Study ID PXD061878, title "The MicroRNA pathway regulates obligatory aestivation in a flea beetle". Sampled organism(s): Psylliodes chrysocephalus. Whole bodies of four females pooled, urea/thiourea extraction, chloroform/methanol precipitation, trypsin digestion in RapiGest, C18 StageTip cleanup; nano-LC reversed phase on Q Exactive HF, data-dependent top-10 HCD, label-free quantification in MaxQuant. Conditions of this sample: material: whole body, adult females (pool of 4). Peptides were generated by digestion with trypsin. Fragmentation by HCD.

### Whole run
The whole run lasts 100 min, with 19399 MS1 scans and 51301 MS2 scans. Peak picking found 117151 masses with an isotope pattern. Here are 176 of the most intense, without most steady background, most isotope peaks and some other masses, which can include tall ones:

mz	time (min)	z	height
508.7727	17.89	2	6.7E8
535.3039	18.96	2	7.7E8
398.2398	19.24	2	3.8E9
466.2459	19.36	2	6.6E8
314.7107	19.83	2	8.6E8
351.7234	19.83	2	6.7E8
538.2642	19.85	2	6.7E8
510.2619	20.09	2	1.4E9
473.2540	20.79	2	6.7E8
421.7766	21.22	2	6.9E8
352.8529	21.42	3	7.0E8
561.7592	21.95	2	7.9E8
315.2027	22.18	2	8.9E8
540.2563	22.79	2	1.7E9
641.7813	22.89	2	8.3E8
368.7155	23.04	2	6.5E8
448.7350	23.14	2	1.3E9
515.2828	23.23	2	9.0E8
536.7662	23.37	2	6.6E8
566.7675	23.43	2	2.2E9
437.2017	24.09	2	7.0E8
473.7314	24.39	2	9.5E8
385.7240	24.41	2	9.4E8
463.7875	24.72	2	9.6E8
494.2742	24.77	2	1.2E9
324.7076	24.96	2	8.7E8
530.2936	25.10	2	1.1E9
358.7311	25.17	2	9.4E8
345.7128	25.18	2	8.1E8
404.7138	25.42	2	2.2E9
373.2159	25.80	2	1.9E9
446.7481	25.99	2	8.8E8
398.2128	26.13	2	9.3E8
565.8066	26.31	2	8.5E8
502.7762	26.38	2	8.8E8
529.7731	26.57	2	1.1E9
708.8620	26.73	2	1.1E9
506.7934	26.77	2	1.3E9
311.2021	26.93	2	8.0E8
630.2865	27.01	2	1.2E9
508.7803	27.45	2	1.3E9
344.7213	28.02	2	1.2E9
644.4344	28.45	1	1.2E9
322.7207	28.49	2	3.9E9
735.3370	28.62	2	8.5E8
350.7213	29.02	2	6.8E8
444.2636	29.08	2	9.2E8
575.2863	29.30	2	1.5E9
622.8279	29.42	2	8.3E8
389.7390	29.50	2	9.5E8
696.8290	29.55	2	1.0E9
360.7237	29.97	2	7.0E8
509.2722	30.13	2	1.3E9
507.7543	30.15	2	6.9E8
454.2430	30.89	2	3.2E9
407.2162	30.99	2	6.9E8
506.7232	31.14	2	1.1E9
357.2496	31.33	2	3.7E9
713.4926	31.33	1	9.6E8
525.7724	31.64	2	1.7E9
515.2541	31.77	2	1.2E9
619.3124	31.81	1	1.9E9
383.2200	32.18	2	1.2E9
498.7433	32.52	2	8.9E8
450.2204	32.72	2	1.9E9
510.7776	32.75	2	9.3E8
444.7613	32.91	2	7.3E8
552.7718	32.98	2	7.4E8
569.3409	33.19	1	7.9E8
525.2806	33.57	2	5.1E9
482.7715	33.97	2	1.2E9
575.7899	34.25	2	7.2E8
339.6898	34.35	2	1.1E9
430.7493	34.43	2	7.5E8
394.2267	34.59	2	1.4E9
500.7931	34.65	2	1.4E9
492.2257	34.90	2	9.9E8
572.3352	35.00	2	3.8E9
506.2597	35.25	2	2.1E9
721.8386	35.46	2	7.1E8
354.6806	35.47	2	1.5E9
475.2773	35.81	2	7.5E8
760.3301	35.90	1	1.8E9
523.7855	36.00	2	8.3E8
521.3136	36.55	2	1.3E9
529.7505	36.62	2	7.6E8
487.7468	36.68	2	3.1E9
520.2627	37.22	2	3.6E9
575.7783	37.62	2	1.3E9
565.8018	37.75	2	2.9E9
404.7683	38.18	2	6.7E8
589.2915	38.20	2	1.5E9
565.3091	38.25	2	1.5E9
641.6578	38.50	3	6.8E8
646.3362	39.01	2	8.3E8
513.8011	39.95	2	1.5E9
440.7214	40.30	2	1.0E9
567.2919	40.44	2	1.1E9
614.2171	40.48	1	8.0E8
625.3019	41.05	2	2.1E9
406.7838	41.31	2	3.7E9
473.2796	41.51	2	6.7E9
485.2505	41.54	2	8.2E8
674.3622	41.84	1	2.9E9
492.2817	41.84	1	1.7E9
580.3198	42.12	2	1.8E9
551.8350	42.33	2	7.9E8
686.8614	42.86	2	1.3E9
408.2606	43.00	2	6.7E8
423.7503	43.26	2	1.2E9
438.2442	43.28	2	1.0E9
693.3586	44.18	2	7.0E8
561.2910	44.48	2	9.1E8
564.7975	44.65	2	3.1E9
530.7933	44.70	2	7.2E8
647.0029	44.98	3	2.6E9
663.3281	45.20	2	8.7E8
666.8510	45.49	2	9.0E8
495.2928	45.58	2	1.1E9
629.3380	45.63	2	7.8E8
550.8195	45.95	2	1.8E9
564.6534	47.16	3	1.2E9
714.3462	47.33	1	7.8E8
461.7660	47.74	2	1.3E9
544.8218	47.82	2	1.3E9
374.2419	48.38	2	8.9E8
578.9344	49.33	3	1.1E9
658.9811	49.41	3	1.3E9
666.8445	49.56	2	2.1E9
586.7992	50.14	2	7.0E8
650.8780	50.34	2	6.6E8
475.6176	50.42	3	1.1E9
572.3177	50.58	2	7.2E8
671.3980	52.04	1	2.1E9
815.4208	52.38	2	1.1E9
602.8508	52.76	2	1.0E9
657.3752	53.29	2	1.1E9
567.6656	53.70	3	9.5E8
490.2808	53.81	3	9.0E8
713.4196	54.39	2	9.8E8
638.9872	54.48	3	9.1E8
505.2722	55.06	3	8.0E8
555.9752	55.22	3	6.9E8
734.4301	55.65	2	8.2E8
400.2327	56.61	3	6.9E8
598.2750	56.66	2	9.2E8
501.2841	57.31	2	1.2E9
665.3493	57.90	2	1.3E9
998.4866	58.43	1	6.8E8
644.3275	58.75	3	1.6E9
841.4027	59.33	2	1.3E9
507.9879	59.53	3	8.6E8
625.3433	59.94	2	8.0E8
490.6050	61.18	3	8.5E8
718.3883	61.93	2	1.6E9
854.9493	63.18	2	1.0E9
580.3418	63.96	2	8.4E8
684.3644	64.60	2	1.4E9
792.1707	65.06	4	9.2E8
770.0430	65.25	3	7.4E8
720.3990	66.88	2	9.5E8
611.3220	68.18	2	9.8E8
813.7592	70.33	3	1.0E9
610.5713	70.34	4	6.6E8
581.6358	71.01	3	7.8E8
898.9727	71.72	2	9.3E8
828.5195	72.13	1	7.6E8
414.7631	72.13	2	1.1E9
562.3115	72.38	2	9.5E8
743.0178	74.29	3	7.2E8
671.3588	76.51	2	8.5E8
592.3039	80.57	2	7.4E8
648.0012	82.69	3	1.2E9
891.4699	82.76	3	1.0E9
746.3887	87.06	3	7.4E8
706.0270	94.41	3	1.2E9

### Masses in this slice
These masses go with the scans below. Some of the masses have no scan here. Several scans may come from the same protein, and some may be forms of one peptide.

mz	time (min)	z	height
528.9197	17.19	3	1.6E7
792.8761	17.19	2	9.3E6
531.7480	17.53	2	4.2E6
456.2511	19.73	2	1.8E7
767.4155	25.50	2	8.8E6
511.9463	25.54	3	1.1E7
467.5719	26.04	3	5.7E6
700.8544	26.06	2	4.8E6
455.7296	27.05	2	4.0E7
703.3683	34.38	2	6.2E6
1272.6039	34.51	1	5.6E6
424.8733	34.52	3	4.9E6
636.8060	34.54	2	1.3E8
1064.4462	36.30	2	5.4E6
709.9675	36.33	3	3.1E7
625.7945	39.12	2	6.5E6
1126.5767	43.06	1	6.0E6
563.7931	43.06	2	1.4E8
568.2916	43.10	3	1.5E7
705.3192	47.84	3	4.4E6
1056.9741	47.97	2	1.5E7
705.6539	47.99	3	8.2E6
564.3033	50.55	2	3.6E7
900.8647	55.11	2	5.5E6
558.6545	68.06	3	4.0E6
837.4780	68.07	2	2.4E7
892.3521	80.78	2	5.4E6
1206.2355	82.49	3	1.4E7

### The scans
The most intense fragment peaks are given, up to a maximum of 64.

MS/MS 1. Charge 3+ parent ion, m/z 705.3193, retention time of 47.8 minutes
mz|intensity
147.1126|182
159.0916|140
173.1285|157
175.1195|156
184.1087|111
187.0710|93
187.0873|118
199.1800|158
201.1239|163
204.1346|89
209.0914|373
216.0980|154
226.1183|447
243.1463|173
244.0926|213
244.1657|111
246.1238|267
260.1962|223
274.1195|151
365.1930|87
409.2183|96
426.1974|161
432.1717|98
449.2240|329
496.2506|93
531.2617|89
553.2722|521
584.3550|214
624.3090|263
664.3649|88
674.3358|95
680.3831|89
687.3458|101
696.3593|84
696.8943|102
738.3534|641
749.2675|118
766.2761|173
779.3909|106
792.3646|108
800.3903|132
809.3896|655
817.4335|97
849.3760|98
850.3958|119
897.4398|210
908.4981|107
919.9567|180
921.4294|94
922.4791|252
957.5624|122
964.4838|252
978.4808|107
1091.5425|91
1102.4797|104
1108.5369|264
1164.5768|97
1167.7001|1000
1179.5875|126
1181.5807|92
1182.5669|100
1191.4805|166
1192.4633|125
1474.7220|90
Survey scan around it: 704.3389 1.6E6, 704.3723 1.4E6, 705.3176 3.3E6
ID: NEGGFTC(cam)PAAGEIANAGSFSR via the M+1 peak
Certainty: 0.99
From: Chitin-binding type-2 domain-containing protein (PSYICH_LOCUS14834, A0A9P0GFN5)
Annotation:
- y1, 175.1195
- a2, 216.0980
- b2, 244.0926
- y3, 409.2183
- internal PAAGE, 426.1974
- y4, 496.2506
- y5, 553.2722
- y6, 624.3090
- y14^2, 674.3358
- y7, 738.3534
- b7, 766.2761
- y8-NH3, 792.3646
- y8, 809.3896
- y9, 922.4791
- y11, 1108.5369
- b12, 1191.4805

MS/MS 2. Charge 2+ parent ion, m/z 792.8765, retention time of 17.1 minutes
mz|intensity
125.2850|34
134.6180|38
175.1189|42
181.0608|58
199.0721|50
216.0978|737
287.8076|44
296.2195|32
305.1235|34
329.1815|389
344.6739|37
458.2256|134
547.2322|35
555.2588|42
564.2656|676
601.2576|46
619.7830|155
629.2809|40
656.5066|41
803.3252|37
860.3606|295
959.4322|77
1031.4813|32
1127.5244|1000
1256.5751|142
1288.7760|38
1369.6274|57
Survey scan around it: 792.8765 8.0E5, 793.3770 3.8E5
ID: SQLEPAVGTTHC(cam)ER
Certainty: 0.99
From: Chitin-binding type-2 domain-containing protein (PSYICH_LOCUS14834, A0A9P0GFN5)
Annotation:
- y1, 175.1189
- b2-NH3, 199.0721
- b2, 216.0978
- b3, 329.1815
- b4, 458.2256
- y10-H2O^2, 555.2588
- y10^2, 564.2656
- y4, 601.2576
- y11-H2O^2, 619.7830
- y7, 860.3606
- y8, 959.4322
- y10, 1127.5244
- y11, 1256.5751
- y12, 1369.6274

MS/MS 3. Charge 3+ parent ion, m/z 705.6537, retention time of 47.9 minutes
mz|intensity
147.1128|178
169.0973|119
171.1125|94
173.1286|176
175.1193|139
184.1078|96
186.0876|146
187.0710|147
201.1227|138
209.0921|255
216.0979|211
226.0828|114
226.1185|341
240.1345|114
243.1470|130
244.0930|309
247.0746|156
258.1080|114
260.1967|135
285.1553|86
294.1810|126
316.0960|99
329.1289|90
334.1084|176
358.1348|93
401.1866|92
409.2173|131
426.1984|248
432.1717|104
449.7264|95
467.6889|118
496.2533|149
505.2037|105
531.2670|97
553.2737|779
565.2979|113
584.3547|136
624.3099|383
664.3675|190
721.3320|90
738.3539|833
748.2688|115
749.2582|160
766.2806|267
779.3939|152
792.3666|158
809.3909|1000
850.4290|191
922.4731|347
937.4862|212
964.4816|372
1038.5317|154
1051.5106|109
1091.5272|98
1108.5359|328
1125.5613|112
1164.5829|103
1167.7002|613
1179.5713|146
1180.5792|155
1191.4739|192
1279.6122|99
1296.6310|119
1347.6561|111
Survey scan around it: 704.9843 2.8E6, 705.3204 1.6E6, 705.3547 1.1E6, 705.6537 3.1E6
ID: NEGGFTC(cam)PAAGEIANAGSFSR via the M+2 peak
Certainty: 0.99
From: Chitin-binding type-2 domain-containing protein (PSYICH_LOCUS14834, A0A9P0GFN5)
Annotation:
- internal PA, 169.0973
- y1, 175.1193
- internal AN, 186.0876
- internal EG, 187.0710
- a2, 216.0979
- b2-H2O, 226.0828
- internal PAA, 240.1345
- b2, 244.0930
- internal AGE, 258.1080
- internal C(cam)PA, 329.1289
- b4, 358.1348
- y3, 409.2173
- internal PAAGE, 426.1984
- y4, 496.2533
- b5, 505.2037
- y5, 553.2737
- y6, 624.3099
- y7-NH3, 721.3320
- y7, 738.3539
- b7-H2O, 748.2688
- b7-NH3, 749.2582
- b7, 766.2806
- y8-NH3, 792.3666
- y8, 809.3909
- y9, 922.4731
- y10, 1051.5106
- y11, 1108.5359
- y12, 1179.5713
- y12+i, 1180.5792
- b12, 1191.4739
- y14, 1347.6561

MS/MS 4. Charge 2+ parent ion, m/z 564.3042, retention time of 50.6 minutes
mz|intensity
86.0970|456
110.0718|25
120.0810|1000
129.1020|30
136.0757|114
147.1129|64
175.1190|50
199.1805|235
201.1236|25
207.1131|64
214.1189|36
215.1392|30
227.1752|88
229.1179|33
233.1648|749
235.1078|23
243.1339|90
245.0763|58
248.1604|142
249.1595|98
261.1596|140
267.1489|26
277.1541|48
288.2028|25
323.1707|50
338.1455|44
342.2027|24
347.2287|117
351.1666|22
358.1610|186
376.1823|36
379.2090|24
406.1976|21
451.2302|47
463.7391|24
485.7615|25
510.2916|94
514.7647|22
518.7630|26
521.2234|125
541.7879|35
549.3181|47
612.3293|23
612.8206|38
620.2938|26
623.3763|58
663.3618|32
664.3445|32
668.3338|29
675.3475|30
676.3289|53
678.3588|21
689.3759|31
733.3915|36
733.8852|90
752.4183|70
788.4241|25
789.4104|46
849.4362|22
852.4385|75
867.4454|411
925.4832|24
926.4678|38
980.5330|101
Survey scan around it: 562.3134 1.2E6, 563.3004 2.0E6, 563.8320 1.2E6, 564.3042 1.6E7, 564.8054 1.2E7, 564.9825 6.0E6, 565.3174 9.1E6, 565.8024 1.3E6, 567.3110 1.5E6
ID: FLDELYVTK
Certainty: 0.99
From: Apolipoprotein D (PSYICH_LOCUS15107, A0A9P0D6Y8)
Annotation:
- immonium L/I, 86.0970
- immonium F, 120.0810
- y1-H2O, 129.1020
- immonium Y, 136.0757
- y1, 147.1129
- internal VT, 201.1236
- internal EL-CO, 215.1392
- internal LD, 229.1179
- a2, 233.1648
- internal EL, 243.1339
- internal DE, 245.0763
- y2, 248.1604
- internal LY-CO, 249.1595
- b2, 261.1596
- internal LY, 277.1541
- y3, 347.2287
- internal LDE, 358.1610
- b3, 376.1823
- internal ELY, 406.1976
- y4, 510.2916
- internal DELY, 521.2234
- y5, 623.3763
- y6, 752.4183
- y7-H2O, 849.4362
- y7, 867.4454
- y8, 980.5330

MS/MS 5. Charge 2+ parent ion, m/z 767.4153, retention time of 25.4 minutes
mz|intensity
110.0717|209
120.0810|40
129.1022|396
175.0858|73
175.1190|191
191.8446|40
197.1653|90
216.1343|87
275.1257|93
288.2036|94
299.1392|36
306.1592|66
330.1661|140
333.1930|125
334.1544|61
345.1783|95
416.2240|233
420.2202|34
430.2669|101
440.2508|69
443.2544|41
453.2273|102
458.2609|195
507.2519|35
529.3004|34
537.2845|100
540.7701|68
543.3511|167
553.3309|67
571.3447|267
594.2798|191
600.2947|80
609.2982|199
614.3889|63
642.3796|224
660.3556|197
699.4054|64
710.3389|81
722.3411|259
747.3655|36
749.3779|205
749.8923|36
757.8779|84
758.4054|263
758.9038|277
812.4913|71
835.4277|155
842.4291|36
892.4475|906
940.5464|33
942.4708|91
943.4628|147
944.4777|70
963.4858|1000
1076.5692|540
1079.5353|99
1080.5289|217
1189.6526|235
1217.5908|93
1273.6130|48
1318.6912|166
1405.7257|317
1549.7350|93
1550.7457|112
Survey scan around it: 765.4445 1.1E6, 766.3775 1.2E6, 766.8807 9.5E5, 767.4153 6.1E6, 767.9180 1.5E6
ID: KSELLAGLQSSGSTR
Certainty: 0.99
From: Chitin-binding type-2 domain-containing protein (PSYICH_LOCUS14834, A0A9P0GFN5)
Annotation:
- y1, 175.1190
- b2, 216.1343
- internal SEL, 330.1661
- b3, 345.1783
- y4, 420.2202
- a4, 430.2669
- b4-H2O, 440.2508
- b4, 458.2609
- y5, 507.2519
- a5, 543.3511
- b5-H2O, 553.3309
- b5, 571.3447
- y6, 594.2798
- a6, 614.3889
- b6, 642.3796
- b7, 699.4054
- y7, 722.3411
- precursor-H2O^2, 758.4054
- precursor-NH3^2, 758.9038
- b8, 812.4913
- y8, 835.4277
- y9, 892.4475
- b9, 940.5464
- y10, 963.4858
- y11, 1076.5692
- y12, 1189.6526
- y13, 1318.6912
- y14, 1405.7257

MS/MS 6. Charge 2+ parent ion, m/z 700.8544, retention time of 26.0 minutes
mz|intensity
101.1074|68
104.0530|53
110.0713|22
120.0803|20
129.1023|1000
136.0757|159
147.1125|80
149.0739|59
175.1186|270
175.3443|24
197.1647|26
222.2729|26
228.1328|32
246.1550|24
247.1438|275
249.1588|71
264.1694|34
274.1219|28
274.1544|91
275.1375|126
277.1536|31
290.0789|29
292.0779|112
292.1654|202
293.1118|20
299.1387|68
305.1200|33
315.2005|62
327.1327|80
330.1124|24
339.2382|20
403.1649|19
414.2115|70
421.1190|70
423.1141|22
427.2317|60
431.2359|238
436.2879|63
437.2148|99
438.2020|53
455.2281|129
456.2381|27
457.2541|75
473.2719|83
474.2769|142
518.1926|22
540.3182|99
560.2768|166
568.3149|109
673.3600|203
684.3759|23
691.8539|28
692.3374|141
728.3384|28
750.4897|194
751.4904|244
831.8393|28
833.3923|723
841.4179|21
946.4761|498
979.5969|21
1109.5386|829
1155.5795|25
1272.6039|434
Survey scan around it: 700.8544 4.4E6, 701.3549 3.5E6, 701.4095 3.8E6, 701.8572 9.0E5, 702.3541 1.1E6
ID: KYYIC(cam)LEGQAR
Certainty: 0.99
From: Chitin-binding type-2 domain-containing protein (PSYICH_LOCUS14834, A0A9P0GFN5)
Annotation:
- a1, 101.1074
- immonium Y, 136.0757
- y1, 175.1186
- y2, 246.1550
- internal YI-CO, 249.1588
- a2, 264.1694
- internal IC(cam), 274.1219
- b2-H2O, 274.1544
- b2-NH3, 275.1375
- internal YI, 277.1536
- b2, 292.1654
- internal YY-CO, 299.1387
- internal YY, 327.1327
- internal C(cam)LE, 403.1649
- y4-NH3, 414.2115
- a3, 427.2317
- y4, 431.2359
- b3-H2O, 437.2148
- b3-NH3, 438.2020
- b3, 455.2281
- a4, 540.3182
- y5, 560.2768
- b4, 568.3149
- y6, 673.3600
- precursor-H2O^2, 691.8539
- precursor-NH3^2, 692.3374
- b5, 728.3384
- y7, 833.3923
- b6, 841.4179
- y8, 946.4761
- y9, 1109.5386
- y10, 1272.6039

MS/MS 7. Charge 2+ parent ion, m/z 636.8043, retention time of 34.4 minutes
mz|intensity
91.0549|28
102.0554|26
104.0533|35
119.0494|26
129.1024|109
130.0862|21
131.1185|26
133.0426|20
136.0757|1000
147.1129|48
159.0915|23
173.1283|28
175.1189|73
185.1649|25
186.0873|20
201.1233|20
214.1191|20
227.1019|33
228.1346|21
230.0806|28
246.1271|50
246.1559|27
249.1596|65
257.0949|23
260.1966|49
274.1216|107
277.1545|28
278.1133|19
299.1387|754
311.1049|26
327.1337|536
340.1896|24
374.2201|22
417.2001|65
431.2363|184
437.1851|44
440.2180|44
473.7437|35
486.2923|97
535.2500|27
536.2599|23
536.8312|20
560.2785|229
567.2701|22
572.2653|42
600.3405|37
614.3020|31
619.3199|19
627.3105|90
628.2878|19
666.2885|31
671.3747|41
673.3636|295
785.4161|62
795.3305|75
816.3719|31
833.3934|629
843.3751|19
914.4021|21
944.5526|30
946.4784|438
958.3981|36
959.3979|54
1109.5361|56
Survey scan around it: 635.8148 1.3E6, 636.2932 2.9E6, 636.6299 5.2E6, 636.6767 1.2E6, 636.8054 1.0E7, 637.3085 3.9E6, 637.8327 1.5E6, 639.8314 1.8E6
Compared with scan 6, this peptide measures about 128.10 Da lighter. Recurring here: that scan's y1, y2, y4, y5, y6, y7, y8 and y9. Shifted by that mass: scan 6's b3 to 327.1337 (b2 here), b4 to 440.2180 (b3 here).
ID: YYIC(cam)LEGQAR
Certainty: 0.99
From: Chitin-binding type-2 domain-containing protein (PSYICH_LOCUS14834, A0A9P0GFN5)
Annotation:
- immonium E, 102.0554
- immonium C(cam), 133.0426
- immonium Y, 136.0757
- y1, 175.1189
- internal GQ, 186.0873
- internal IC(cam)-CO, 246.1271
- y2, 246.1559
- internal YI-CO, 249.1596
- internal IC(cam), 274.1216
- internal YI, 277.1545
- a2, 299.1387
- b2, 327.1337
- y7^2, 417.2001
- y4, 431.2363
- internal YIC(cam), 437.1851
- b3, 440.2180
- y8^2, 473.7437
- y5, 560.2785
- precursor-NH3^2, 628.2878
- y6, 673.3636
- y7-NH3, 816.3719
- y7, 833.3934
- y8, 946.4784
- y9, 1109.5361

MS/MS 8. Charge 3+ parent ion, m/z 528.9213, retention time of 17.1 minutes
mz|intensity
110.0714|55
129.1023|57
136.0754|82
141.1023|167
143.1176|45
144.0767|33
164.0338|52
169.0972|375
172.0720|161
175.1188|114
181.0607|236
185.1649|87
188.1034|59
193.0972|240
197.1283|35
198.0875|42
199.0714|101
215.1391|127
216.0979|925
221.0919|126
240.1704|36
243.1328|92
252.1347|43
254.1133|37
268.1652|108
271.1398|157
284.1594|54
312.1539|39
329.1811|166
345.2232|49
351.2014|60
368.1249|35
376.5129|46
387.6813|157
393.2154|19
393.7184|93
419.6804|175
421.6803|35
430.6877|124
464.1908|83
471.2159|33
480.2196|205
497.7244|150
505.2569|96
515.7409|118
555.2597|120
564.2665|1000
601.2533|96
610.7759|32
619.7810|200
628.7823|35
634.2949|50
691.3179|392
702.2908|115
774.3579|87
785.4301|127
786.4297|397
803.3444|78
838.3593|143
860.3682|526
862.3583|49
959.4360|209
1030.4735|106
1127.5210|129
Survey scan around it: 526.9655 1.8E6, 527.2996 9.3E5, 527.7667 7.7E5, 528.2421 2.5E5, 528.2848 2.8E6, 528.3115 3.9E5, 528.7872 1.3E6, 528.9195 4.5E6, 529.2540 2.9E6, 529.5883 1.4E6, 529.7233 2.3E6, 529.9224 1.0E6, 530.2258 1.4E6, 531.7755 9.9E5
The same neutral mass as scan 2, in a different charge state and at about the same time. Recurring here: scan 2's b2, b3, y1, y4, y7, y8, y10 and y10^2.
ID: SQLEPAVGTTHC(cam)ER
Certainty: 0.99
From: Chitin-binding type-2 domain-containing protein (PSYICH_LOCUS14834, A0A9P0GFN5)
Annotation:
- immonium H, 110.0714
- internal PA-CO, 141.1023
- internal PA, 169.0972
- y1, 175.1188
- a2, 188.1034
- b2-H2O, 198.0875
- b2-NH3, 199.0714
- internal LE-CO, 215.1391
- b2, 216.0979
- internal LE, 243.1328
- internal PAV, 268.1652
- b3-NH3, 312.1539
- b3, 329.1811
- y7-H2O^2, 421.6803
- y7^2, 430.6877
- y3, 464.1908
- y8-H2O^2, 471.2159
- y8^2, 480.2196
- y9^2, 515.7409
- y10-H2O^2, 555.2597
- y10^2, 564.2665
- y4, 601.2533
- y11-H2O^2, 619.7810
- y11^2, 628.7823
- y5, 702.2908
- y6, 803.3444
- y7, 860.3682
- y8, 959.4360
- y9, 1030.4735
- y10, 1127.5210
Probably co-isolated: GYM(ox)GEC(cam)GLR/2 at m/z 529.72, with b2 221.0919, y3 345.2232, b3 368.1249, y4 505.2569, y5 634.2949, y6 691.3179, y7 838.3593

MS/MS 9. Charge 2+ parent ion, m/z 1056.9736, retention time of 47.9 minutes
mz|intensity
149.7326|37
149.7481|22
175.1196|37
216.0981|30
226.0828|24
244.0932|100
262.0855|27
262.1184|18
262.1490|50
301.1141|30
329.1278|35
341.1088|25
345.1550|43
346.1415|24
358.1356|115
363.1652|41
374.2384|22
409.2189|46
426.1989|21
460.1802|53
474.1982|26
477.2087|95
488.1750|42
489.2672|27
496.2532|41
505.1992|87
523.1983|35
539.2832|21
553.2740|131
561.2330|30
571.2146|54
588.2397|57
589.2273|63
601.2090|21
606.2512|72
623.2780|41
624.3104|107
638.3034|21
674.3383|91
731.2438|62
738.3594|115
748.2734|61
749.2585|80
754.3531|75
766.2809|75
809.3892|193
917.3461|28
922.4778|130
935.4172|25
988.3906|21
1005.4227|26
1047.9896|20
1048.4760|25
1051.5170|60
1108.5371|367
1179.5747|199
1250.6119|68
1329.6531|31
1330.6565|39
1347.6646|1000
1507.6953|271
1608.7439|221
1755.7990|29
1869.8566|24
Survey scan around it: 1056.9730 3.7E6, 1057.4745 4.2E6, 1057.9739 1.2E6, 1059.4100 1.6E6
ID: NEGGFTC(cam)PAAGEIANAGSFSR
Certainty: 0.99
From: Chitin-binding type-2 domain-containing protein (PSYICH_LOCUS14834, A0A9P0GFN5)
Annotation:
- y1, 175.1196
- a2, 216.0981
- b2-H2O, 226.0828
- b2, 244.0932
- internal TC(cam), 262.0855
- internal GGF, 262.1184
- y2, 262.1490
- b3, 301.1141
- internal C(cam)PA, 329.1278
- b4-NH3, 341.1088
- b4, 358.1356
- internal GGFT, 363.1652
- y3, 409.2189
- internal PAAGE, 426.1989
- a5, 477.2087
- b5-NH3, 488.1750
- y4, 496.2532
- b5, 505.1992
- internal PAAGEI, 539.2832
- y5, 553.2740
- b6-H2O, 588.2397
- b6-NH3, 589.2273
- b6, 606.2512
- y6, 624.3104
- y14^2, 674.3383
- y7, 738.3594
- b7-H2O, 748.2734
- b7-NH3, 749.2585
- y15^2, 754.3531
- b7, 766.2809
- y8, 809.3892
- b9-NH3, 917.3461
- y9, 922.4778
- b10-NH3, 988.3906
- y10, 1051.5170
- y11, 1108.5371
- y12, 1179.5747
- y13, 1250.6119
- y14-H2O, 1329.6531
- y14-H2O+i, 1330.6565
- y14, 1347.6646
- y15, 1507.6953
- y16, 1608.7439
- y17, 1755.7990
- y19, 1869.8566

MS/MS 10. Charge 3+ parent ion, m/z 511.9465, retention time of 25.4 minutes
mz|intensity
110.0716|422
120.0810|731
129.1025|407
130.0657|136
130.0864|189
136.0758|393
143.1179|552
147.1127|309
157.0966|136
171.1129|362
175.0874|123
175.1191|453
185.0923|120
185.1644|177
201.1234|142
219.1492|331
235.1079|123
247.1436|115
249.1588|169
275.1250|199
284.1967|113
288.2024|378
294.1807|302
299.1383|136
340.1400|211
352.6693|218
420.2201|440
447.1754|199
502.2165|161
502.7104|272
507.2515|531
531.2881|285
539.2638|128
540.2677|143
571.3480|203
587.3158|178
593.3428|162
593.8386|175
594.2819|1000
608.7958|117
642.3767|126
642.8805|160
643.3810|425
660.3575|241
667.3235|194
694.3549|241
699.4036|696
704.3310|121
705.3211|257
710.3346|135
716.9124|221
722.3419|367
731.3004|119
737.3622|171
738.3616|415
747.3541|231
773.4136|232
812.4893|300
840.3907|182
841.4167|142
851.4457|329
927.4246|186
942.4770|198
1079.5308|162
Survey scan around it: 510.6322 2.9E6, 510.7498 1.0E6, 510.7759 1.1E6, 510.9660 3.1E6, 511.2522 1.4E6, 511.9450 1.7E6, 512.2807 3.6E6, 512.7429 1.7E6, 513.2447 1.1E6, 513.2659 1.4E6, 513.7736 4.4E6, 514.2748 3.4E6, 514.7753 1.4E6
The same neutral mass as scan 5, in a different charge state and at about the same time. Recurring here: that scan's b6, b7, b8, y1, y4, y5, y6 and y7.
ID: KSELLAGLQSSGSTR
Certainty: 0.99
From: Chitin-binding type-2 domain-containing protein (PSYICH_LOCUS14834, A0A9P0GFN5)
Annotation:
- y1, 175.1191
- y7-H2O^2, 352.6693
- y4, 420.2201
- y5, 507.2515
- b5, 571.3480
- y6, 594.2819
- b6, 642.3767
- b7, 699.4036
- y7-H2O, 704.3310
- y7-NH3, 705.3211
- y7, 722.3419
- b8, 812.4893

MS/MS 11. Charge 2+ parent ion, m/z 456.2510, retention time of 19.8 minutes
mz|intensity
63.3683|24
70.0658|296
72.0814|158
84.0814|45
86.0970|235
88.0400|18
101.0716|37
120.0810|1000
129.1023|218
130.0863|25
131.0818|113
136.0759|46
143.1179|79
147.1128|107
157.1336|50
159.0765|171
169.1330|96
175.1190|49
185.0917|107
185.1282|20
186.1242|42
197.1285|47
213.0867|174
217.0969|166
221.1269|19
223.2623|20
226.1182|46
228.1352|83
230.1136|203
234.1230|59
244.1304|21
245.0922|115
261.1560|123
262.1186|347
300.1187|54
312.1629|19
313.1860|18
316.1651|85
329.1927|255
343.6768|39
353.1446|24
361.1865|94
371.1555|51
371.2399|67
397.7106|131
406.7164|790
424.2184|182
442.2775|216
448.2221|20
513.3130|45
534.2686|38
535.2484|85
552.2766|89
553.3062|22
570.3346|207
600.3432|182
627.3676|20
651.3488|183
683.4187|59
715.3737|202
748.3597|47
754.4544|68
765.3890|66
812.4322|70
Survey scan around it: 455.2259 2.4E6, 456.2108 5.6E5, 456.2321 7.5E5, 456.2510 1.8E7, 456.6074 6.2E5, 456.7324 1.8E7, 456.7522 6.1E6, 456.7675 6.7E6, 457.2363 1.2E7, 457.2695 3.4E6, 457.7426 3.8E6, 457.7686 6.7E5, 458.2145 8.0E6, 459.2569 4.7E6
ID: VPDSAIPGR
Certainty: 0.99
From: Apolipoprotein D (PSYICH_LOCUS15107, A0A9P0D6Y8)
Annotation:
- immonium P, 70.0658
- immonium V, 72.0814
- immonium L/I, 86.0970
- immonium D, 88.0400
- a2, 169.1330
- y1, 175.1190
- b2, 197.1285
- internal PDS, 300.1187
- y3-NH3, 312.1629
- y3, 329.1927
- internal PDSA, 371.1555
- y8-H2O^2, 397.7106
- y8^2, 406.7164
- y4, 442.2775
- y5, 513.3130
- y6, 600.3432
- y7, 715.3737
- y8, 812.4322
Probably co-isolated: FNVQYNK/2 at m/z 456.73, with y1 147.1128, y2 261.1560, b2 262.1186, b3 361.1865, y3 424.2184, y4 552.2766, y5 651.3488, y6 765.3890

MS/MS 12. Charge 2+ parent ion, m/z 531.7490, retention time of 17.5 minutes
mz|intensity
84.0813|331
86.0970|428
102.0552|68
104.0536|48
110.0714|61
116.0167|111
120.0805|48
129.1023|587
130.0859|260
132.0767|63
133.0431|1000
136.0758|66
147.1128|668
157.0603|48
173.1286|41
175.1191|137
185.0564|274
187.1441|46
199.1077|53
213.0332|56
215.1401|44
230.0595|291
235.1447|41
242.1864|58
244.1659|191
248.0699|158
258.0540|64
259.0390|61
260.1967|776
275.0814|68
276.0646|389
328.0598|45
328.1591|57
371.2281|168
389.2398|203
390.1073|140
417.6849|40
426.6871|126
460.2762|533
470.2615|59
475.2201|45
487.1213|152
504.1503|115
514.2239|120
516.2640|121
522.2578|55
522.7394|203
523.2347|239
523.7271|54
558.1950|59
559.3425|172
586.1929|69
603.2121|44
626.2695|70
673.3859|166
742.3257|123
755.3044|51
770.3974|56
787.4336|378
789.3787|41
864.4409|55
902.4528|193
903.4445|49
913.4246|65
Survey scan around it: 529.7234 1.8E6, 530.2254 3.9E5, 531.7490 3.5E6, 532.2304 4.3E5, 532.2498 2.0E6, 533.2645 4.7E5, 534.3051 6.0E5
ID: C(cam)DNNVAELK
Certainty: 0.99
From: Chitin-binding type-2 domain-containing protein (PSYICH_LOCUS14834, A0A9P0GFN5)
Annotation:
- immonium K-NH3, 84.0813
- immonium L/I, 86.0970
- immonium E, 102.0552
- y1-H2O, 129.1023
- y1-NH3, 130.0859
- a1, 133.0431
- y1, 147.1128
- y2-H2O, 242.1864
- a2, 248.0699
- b2-H2O, 258.0540
- y2, 260.1967
- b2, 276.0646
- internal NNV, 328.1591
- y3-H2O, 371.2281
- y3, 389.2398
- b3, 390.1073
- y4, 460.2762
- b4-NH3, 487.1213
- b4, 504.1503
- precursor-H2O^2, 522.7394
- precursor-NH3^2, 523.2347
- y5, 559.3425
- b5-NH3, 586.1929
- y6, 673.3859
- y7-NH3, 770.3974
- y7, 787.4336
- y8, 902.4528

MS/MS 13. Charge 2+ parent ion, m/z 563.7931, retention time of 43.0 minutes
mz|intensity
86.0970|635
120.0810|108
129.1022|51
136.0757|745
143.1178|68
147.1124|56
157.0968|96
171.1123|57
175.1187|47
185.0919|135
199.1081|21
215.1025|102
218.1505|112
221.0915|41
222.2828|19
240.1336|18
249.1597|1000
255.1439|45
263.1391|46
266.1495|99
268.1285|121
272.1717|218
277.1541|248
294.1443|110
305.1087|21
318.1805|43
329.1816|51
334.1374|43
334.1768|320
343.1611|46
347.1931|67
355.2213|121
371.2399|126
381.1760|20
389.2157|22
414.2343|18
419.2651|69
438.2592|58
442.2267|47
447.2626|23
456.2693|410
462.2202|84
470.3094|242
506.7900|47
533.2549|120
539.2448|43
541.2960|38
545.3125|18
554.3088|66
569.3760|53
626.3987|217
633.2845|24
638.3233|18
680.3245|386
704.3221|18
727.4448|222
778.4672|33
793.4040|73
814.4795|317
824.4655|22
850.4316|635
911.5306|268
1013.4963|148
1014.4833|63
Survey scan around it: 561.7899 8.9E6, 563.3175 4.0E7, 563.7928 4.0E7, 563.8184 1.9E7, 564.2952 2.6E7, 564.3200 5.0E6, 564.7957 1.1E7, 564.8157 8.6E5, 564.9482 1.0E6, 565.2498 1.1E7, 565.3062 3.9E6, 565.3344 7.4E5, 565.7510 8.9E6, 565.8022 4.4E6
ID: LYGIFADEAK
Certainty: 0.99
From: Chitin-binding type-2 domain-containing protein (PSYICH_LOCUS14834, A0A9P0GFN5)
Annotation:
- immonium L/I, 86.0970
- immonium F, 120.0810
- y1-H2O, 129.1022
- immonium Y, 136.0757
- internal GI-CO, 143.1178
- y1, 147.1124
- internal GI, 171.1123
- y2, 218.1505
- internal YG, 221.0915
- a2, 249.1597
- b2, 277.1541
- internal GIF, 318.1805
- y3-H2O, 329.1816
- internal FAD, 334.1374
- b3, 334.1768
- y3, 347.1931
- internal GIFA, 389.2157
- a4, 419.2651
- b4, 447.2626
- y4, 462.2202
- y5, 533.2549
- y6, 680.3245
- y7, 793.4040
- y8, 850.4316
- y9, 1013.4963

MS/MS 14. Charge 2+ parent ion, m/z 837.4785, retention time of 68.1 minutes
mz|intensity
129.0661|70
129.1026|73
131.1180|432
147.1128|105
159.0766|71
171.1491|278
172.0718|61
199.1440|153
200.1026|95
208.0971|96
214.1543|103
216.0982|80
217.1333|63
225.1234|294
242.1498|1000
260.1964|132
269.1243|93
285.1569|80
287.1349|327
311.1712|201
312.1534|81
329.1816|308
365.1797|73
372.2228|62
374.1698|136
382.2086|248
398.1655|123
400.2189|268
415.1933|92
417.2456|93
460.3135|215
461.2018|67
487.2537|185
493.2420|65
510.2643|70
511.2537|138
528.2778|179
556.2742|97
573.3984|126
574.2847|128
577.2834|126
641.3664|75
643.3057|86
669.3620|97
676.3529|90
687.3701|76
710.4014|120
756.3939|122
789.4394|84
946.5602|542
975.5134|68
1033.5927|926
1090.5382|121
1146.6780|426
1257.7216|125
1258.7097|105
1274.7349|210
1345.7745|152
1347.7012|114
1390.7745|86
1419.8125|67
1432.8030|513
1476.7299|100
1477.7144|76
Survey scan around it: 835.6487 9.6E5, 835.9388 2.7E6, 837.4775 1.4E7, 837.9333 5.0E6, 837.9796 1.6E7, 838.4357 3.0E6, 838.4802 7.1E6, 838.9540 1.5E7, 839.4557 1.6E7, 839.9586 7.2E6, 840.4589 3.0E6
ID: LQSAQISPFELSIIK
Certainty: 0.99
From: Apolipoprotein D (PSYICH_LOCUS15107, A0A9P0D6Y8)
Annotation:
- y1-H2O, 129.1026
- y1, 147.1128
- internal SA, 159.0766
- internal AQ, 200.1026
- a2, 214.1543
- internal QS, 216.0982
- b2-NH3, 225.1234
- b2, 242.1498
- y2, 260.1964
- internal QSA-H2O, 269.1243
- internal QSA, 287.1349
- b3-H2O, 311.1712
- b3-NH3, 312.1534
- b3, 329.1816
- a4, 372.2228
- internal PFE, 374.1698
- b4-H2O, 382.2086
- b4, 400.2189
- internal QSAQ, 415.1933
- y4, 460.3135
- internal SPFE, 461.2018
- internal PFEL, 487.2537
- b5-H2O, 510.2643
- b5-NH3, 511.2537
- b5, 528.2778
- y5, 573.3984
- internal PFELS, 574.2847
- b6, 641.3664
- internal PFELSI, 687.3701
- y8, 946.5602
- y9, 1033.5927
- y10, 1146.6780
- y11, 1274.7349
- y12, 1345.7745
- y13, 1432.8030
Probably co-isolated: VVEGSLDWLVTEAEK/2 at m/z 837.93, with b2 199.1440, y5 577.2834, y6 676.3529, y7 789.4394, y8 975.5134, y9 1090.5382, y13 1476.7299

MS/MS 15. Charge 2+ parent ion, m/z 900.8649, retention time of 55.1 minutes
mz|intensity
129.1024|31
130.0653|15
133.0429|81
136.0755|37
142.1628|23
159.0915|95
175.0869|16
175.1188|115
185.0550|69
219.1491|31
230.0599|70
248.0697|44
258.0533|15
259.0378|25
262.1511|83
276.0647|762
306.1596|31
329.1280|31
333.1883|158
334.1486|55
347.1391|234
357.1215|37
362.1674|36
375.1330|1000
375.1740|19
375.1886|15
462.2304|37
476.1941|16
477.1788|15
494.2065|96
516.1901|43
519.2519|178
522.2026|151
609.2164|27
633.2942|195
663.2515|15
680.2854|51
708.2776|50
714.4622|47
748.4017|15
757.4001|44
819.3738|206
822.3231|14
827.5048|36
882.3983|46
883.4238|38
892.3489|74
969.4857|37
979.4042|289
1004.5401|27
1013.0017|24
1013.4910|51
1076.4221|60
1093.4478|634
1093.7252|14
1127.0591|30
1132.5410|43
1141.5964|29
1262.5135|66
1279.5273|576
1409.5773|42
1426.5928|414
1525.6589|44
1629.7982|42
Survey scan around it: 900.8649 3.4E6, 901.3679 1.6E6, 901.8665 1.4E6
ID: C(cam)DVFWNC(cam)WNGEASR
Certainty: 0.99
From: Chitin-binding type-2 domain-containing protein (PSYICH_LOCUS14834, A0A9P0GFN5)
Annotation:
- a1, 133.0429
- immonium W, 159.0915
- y1, 175.1188
- a2, 248.0697
- b2-H2O, 258.0533
- y2, 262.1511
- b2, 276.0647
- y3, 333.1883
- a3, 347.1391
- b3-H2O, 357.1215
- b3, 375.1330
- y4, 462.2304
- a4, 494.2065
- y5, 519.2519
- b4, 522.2026
- y6, 633.2942
- a5, 680.2854
- b5, 708.2776
- y7, 819.3738
- b6, 822.3231
- precursor-NH3^2, 892.3489
- y8, 979.4042
- y9-NH3, 1076.4221
- y9, 1093.4478
- y10, 1279.5273
- y11-NH3, 1409.5773
- y11, 1426.5928
- y12, 1525.6589

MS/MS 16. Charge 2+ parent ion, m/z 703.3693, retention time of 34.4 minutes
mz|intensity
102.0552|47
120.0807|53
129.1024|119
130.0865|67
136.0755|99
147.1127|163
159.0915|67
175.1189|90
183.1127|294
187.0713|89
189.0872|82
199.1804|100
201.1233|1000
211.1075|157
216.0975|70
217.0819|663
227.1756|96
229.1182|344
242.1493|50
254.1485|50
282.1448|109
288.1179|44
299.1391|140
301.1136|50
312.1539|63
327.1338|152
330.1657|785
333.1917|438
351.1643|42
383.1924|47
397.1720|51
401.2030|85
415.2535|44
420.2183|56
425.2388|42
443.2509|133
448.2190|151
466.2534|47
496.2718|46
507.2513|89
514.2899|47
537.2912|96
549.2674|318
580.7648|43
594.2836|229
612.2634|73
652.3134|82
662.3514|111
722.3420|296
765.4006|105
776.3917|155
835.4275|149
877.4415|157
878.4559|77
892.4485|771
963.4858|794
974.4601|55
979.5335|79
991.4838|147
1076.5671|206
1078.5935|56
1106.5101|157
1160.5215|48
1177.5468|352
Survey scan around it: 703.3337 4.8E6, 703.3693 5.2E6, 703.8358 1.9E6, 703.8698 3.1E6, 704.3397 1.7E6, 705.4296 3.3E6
Against scan 5, the neutral mass is about 128.09 Da lighter. The peaks in common include scan 5's y4, y5, y6, y7, y8, y9, y10 and y11. Moved by the same mass: scan 5's b3 to 217.0819 (b2 here), b4 to 330.1657 (b3 here), b5 to 443.2509 (b4 here), b6 to 514.2899 (b5 here).
ID: SELLAGLQSSGSTR
Certainty: 0.99
From: Chitin-binding type-2 domain-containing protein (PSYICH_LOCUS14834, A0A9P0GFN5)
Annotation:
- immonium E, 102.0552
- y1, 175.1189
- a2, 189.0872
- internal LL-CO, 199.1804
- internal QS, 216.0975
- b2, 217.0819
- internal LL, 227.1756
- internal LQ, 242.1493
- b3-H2O, 312.1539
- b3, 330.1657
- a4, 415.2535
- y4, 420.2183
- b4-H2O, 425.2388
- b4, 443.2509
- b5-H2O, 496.2718
- y5, 507.2513
- b5, 514.2899
- y6, 594.2836
- y7, 722.3420
- y8, 835.4275
- y9, 892.4485
- y10, 963.4858
- y11, 1076.5671

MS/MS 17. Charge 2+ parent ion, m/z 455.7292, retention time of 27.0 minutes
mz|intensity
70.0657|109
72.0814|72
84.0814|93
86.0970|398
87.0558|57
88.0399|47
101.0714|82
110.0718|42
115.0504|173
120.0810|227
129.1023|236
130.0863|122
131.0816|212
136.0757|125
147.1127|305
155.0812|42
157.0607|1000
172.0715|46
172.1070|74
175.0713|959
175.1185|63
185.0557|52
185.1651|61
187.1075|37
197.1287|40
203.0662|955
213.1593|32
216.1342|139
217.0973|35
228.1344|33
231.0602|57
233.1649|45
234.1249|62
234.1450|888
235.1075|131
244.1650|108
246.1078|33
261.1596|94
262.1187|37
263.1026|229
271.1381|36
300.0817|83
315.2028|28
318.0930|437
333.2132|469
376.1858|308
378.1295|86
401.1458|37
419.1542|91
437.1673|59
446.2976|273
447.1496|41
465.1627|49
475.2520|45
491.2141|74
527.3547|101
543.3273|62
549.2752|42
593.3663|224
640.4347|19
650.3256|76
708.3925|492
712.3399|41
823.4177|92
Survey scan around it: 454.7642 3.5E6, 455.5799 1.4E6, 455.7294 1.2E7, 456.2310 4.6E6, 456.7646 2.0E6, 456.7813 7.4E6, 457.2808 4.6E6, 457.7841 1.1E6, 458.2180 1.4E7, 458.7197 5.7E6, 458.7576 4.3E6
ID: unassigned

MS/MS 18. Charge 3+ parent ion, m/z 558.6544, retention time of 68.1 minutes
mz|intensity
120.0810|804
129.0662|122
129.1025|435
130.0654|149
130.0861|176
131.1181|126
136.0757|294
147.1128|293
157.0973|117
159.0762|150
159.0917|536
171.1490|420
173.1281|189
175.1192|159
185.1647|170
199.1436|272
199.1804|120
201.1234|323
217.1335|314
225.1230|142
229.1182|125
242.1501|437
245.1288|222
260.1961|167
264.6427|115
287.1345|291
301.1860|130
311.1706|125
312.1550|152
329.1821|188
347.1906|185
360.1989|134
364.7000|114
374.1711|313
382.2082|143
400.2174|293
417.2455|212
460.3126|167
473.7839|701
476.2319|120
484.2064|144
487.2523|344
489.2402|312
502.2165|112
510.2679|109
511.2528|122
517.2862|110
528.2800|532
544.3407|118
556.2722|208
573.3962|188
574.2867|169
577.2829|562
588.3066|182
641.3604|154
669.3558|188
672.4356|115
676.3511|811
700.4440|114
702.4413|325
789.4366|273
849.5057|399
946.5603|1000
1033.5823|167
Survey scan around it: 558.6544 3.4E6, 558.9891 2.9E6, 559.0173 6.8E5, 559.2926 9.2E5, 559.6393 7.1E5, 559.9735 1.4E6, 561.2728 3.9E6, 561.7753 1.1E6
Same neutral mass as scan 14, in a different charge state and at about the same time. Recurring here: that scan's b5, b6, y1, y2, y4, y5, y8 and y9.
ID: LQSAQISPFELSIIK
Certainty: 0.99
From: Apolipoprotein D (PSYICH_LOCUS15107, A0A9P0D6Y8)
Annotation:
- immonium F, 120.0810
- y1-H2O, 129.1025
- y1-NH3, 130.0861
- y1, 147.1128
- internal SA, 159.0762
- internal IS-CO, 173.1281
- internal IS, 201.1234
- internal PF-CO, 217.1335
- b2-NH3, 225.1230
- b2, 242.1501
- internal PF, 245.1288
- y2, 260.1961
- internal QSA, 287.1345
- a3, 301.1860
- b3-H2O, 311.1706
- b3-NH3, 312.1550
- b3, 329.1821
- internal PFE, 374.1711
- b4-H2O, 382.2082
- b4, 400.2174
- y4, 460.3126
- y8^2, 473.7839
- internal PFEL, 487.2523
- b5-H2O, 510.2679
- b5-NH3, 511.2528
- b5, 528.2800
- y5, 573.3962
- internal PFELS, 574.2867
- b6, 641.3604
- y6, 702.4413
- y7, 849.5057
- y8, 946.5603
- y9, 1033.5823

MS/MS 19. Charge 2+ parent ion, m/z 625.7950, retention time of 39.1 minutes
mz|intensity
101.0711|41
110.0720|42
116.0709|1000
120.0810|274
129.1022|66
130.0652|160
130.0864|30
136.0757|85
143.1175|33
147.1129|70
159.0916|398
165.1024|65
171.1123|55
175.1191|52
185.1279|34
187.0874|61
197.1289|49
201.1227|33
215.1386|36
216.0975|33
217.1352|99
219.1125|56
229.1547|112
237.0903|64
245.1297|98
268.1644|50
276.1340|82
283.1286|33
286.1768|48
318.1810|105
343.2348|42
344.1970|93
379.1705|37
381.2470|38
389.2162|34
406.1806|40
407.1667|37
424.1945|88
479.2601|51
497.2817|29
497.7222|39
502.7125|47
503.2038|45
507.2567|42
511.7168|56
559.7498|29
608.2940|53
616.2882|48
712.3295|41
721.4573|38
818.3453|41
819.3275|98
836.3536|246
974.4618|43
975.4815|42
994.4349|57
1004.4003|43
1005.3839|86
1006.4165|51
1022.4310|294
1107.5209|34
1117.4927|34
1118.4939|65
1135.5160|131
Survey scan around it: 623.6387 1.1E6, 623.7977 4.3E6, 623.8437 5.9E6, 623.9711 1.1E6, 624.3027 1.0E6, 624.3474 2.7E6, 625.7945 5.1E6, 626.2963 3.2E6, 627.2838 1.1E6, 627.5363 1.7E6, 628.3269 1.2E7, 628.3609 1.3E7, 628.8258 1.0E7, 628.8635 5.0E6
ID: QSAHPDAEWLP
Certainty: 0.75
From: Apolipoprotein D (PSYICH_LOCUS15107, A0A9P0D6Y8), if the peptide is right
Annotation:
- a1, 101.0711
- immonium H, 110.0720
- y1, 116.0709
- immonium W, 159.0916
- b2, 216.0975
- y2, 229.1547
- b4-H2O, 406.1806
- b4-NH3, 407.1667
- b4, 424.1945
- b9-H2O^2, 502.7125
- b9-NH3^2, 503.2038
- b9^2, 511.7168
- b10-NH3^2, 559.7498
- y6-H2O, 712.3295
- b8-H2O, 818.3453
- b8-NH3, 819.3275
- b8, 836.3536
- a9, 994.4349
- b9, 1022.4310
- a10, 1107.5209
- b10-NH3, 1118.4939
- b10, 1135.5160

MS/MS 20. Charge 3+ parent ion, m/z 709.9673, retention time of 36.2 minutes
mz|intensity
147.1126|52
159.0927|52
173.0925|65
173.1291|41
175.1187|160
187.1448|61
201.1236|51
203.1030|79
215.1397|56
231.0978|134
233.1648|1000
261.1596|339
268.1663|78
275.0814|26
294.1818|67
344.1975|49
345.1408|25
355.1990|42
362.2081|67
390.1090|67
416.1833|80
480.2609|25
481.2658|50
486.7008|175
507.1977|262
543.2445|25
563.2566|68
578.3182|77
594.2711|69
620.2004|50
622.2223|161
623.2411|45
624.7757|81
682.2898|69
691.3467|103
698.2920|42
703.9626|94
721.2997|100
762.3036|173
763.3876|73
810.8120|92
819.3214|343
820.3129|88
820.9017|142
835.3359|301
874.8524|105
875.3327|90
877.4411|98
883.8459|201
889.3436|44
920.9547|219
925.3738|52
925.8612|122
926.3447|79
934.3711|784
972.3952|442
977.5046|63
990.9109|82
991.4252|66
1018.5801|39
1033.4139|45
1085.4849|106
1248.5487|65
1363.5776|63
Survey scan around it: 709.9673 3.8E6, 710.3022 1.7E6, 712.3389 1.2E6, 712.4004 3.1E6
ID: FLTENC(cam)DYIHNVDC(cam)GDR
Certainty: 0.99
From: Chitin-binding type-2 domain-containing protein (PSYICH_LOCUS14834, A0A9P0GFN5)
Annotation:
- y1, 175.1187
- internal LT-CO, 187.1448
- internal TE-CO, 203.1030
- internal LT, 215.1397
- internal TE, 231.0978
- a2, 233.1648
- b2, 261.1596
- internal NC(cam), 275.0814
- b3-H2O, 344.1975
- internal TEN, 345.1408
- b3, 362.2081
- internal NC(cam)D, 390.1090
- y8^2, 486.7008
- y4, 507.1977
- y9^2, 543.2445
- y5, 622.2223
- y10^2, 624.7757
- y11^2, 682.2898
- precursor-H2O^3, 703.9626
- y6, 721.2997
- y12^2, 762.3036
- y13-NH3^2, 810.8120
- y13^2, 819.3214
- y7, 835.3359
- y14-NH3^2, 875.3327
- y14^2, 883.8459
- y15-H2O^2, 925.3738
- y15-NH3^2, 925.8612
- y15^2, 934.3711
- y8, 972.3952
- y16^2, 990.9109
- y9, 1085.4849
- y10, 1248.5487
- y11, 1363.5776

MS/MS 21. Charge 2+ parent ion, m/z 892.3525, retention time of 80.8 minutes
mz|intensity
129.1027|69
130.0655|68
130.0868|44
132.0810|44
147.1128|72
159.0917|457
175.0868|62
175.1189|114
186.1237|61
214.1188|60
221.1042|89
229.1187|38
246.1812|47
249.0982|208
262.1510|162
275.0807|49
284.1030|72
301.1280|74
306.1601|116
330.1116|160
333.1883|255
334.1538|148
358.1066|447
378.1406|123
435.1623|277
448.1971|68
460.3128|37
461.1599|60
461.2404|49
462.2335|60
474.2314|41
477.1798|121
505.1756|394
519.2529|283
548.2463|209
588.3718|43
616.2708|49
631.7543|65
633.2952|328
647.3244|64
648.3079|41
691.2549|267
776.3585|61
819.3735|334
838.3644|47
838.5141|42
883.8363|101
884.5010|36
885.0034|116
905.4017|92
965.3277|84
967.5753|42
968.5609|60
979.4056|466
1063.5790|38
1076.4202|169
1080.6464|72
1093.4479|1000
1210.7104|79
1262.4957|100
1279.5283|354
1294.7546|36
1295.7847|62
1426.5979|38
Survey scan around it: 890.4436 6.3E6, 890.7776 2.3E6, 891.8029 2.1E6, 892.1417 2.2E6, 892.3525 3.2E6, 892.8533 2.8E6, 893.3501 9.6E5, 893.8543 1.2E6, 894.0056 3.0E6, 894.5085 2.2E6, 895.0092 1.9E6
Against scan 15, the neutral mass is about 17.02 Da lighter. The peaks in common include scan 15's y4, y5, y6, y7, y8, y9, y10 and y11. Shifted by that mass: scan 15's b3 to 358.1066, b4 to 505.1756, b5 to 691.2549.
ID: C(pyrocam)DVFWNC(cam)WNGEASR
Certainty: 0.70
From: Chitin-binding type-2 domain-containing protein (PSYICH_LOCUS14834, A0A9P0GFN5), if the peptide is right
Annotation:
- immonium W, 159.0917
- y1, 175.1189
- y2, 262.1510
- internal NC(cam), 275.0807
- internal WN, 301.1280
- internal FW-CO, 306.1601
- a3, 330.1116
- y3, 333.1883
- internal FW, 334.1538
- b3, 358.1066
- internal FWN, 448.1971
- internal WNC(cam), 461.1599
- y4, 462.2335
- a4, 477.1798
- b4, 505.1756
- y5, 519.2529
- y6-NH3, 616.2708
- y10-NH3^2, 631.7543
- y6, 633.2952
- b5, 691.2549
- y7, 819.3735
- precursor-NH3^2, 883.8363
- b7, 965.3277
- y8, 979.4056
- y9-NH3, 1076.4202
- y9, 1093.4479
- y10-NH3, 1262.4957
- y10, 1279.5283
- y11, 1426.5979

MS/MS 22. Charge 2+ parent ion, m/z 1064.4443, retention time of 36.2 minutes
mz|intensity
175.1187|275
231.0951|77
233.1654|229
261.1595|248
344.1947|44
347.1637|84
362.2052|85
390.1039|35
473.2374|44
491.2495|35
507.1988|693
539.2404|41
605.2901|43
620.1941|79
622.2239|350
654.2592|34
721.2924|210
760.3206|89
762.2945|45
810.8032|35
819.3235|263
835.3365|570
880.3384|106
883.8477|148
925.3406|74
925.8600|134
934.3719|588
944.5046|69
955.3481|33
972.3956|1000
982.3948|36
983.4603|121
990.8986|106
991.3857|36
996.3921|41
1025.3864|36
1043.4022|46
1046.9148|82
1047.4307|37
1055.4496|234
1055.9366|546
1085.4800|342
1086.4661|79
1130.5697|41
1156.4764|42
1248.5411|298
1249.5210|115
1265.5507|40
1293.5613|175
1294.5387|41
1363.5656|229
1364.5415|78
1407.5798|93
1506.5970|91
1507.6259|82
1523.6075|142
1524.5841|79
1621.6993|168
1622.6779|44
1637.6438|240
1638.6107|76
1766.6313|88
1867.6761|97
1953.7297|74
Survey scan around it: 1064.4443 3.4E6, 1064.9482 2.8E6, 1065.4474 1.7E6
Same neutral mass as scan 20, in a different charge state and at about the same time. Recurring here: that scan's y9, y10, y11, y12^2, y13^2, y14^2, y15^2 and y16^2.
ID: FLTENC(cam)DYIHNVDC(cam)GDR
Certainty: 0.99
From: Chitin-binding type-2 domain-containing protein (PSYICH_LOCUS14834, A0A9P0GFN5)
Annotation:
- y1, 175.1187
- internal TE, 231.0951
- a2, 233.1654
- b2, 261.1595
- b3-H2O, 344.1947
- y3, 347.1637
- b3, 362.2052
- b4-H2O, 473.2374
- b4, 491.2495
- y4, 507.1988
- b5, 605.2901
- y5, 622.2239
- y6, 721.2924
- y12^2, 762.2945
- y13-NH3^2, 810.8032
- y13^2, 819.3235
- y7, 835.3365
- b7, 880.3384
- y14^2, 883.8477
- y15-NH3^2, 925.8600
- y15^2, 934.3719
- y8, 972.3956
- y16-NH3^2, 982.3948
- y16^2, 990.8986
- b8-H2O, 1025.3864
- b8, 1043.4022
- precursor-H2O^2, 1055.4496
- precursor-NH3^2, 1055.9366
- y9, 1085.4800
- b9, 1156.4764
- y10, 1248.5411
- b10, 1293.5613
- y11, 1363.5656
- b11, 1407.5798
- y12-NH3, 1506.5970
- y12, 1523.6075
- b13, 1621.6993
- y13, 1637.6438

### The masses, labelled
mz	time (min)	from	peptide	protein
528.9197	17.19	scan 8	SQLEPAVGTTHC(cam)ER	Chitin-binding type-2 domain-containing protein (A0A9P0GFN5)
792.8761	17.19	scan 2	SQLEPAVGTTHC(cam)ER	Chitin-binding type-2 domain-containing protein (A0A9P0GFN5)
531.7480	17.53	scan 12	C(cam)DNNVAELK	Chitin-binding type-2 domain-containing protein (A0A9P0GFN5)
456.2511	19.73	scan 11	VPDSAIPGR	Apolipoprotein D (A0A9P0D6Y8)
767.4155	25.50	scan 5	KSELLAGLQSSGSTR	Chitin-binding type-2 domain-containing protein (A0A9P0GFN5)
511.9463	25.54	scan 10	KSELLAGLQSSGSTR	Chitin-binding type-2 domain-containing protein (A0A9P0GFN5)
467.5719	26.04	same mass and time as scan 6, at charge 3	KYYIC(cam)LEGQAR	Chitin-binding type-2 domain-containing protein (A0A9P0GFN5)
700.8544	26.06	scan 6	KYYIC(cam)LEGQAR	Chitin-binding type-2 domain-containing protein (A0A9P0GFN5)
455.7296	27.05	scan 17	unlabelled	-
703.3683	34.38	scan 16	SELLAGLQSSGSTR	Chitin-binding type-2 domain-containing protein (A0A9P0GFN5)
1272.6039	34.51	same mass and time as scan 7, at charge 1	YYIC(cam)LEGQAR	Chitin-binding type-2 domain-containing protein (A0A9P0GFN5)
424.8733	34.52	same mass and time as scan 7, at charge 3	YYIC(cam)LEGQAR	Chitin-binding type-2 domain-containing protein (A0A9P0GFN5)
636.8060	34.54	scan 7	YYIC(cam)LEGQAR	Chitin-binding type-2 domain-containing protein (A0A9P0GFN5)
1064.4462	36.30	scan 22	FLTENC(cam)DYIHNVDC(cam)GDR	Chitin-binding type-2 domain-containing protein (A0A9P0GFN5)
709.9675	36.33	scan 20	FLTENC(cam)DYIHNVDC(cam)GDR	Chitin-binding type-2 domain-containing protein (A0A9P0GFN5)
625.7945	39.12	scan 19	QSAHPDAEWLP (uncertain)	Apolipoprotein D (A0A9P0D6Y8), if the peptide is right
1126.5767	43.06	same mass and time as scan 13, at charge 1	LYGIFADEAK	Chitin-binding type-2 domain-containing protein (A0A9P0GFN5)
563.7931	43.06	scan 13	LYGIFADEAK	Chitin-binding type-2 domain-containing protein (A0A9P0GFN5)
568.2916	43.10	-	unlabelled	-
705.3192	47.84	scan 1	NEGGFTC(cam)PAAGEIANAGSFSR via the M+1 peak	Chitin-binding type-2 domain-containing protein (A0A9P0GFN5)
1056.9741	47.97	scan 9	NEGGFTC(cam)PAAGEIANAGSFSR	Chitin-binding type-2 domain-containing protein (A0A9P0GFN5)
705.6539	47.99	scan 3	NEGGFTC(cam)PAAGEIANAGSFSR via the M+2 peak	Chitin-binding type-2 domain-containing protein (A0A9P0GFN5)
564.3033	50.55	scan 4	FLDELYVTK	Apolipoprotein D (A0A9P0D6Y8)
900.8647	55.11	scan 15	C(cam)DVFWNC(cam)WNGEASR	Chitin-binding type-2 domain-containing protein (A0A9P0GFN5)
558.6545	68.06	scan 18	LQSAQISPFELSIIK	Apolipoprotein D (A0A9P0D6Y8)
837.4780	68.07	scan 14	LQSAQISPFELSIIK	Apolipoprotein D (A0A9P0D6Y8)
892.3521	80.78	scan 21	C(pyrocam)DVFWNC(cam)WNGEASR (uncertain)	Chitin-binding type-2 domain-containing protein (A0A9P0GFN5), if the peptide is right
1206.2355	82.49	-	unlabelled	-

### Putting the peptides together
- Scans 1, 2, 3, 5, 6, 7, 8, 9, 10, 12, 13, 15, 16, 20 and 22: 10 peptides of Chitin-binding type-2 domain-containing protein (PSYICH_LOCUS14834, A0A9P0GFN5). These scans cover residues 44-52, 67-121, 148-168, 177-187 and 231-245 of its 270 residues. Scan 21 may belong here too.
- Scans 4, 11, 14 and 18: 3 peptides of Apolipoprotein D (PSYICH_LOCUS15107, A0A9P0D6Y8). These scans cover residues 100-108, 158-166 and 171-185 of its 263 residues. Scan 19 may belong here too.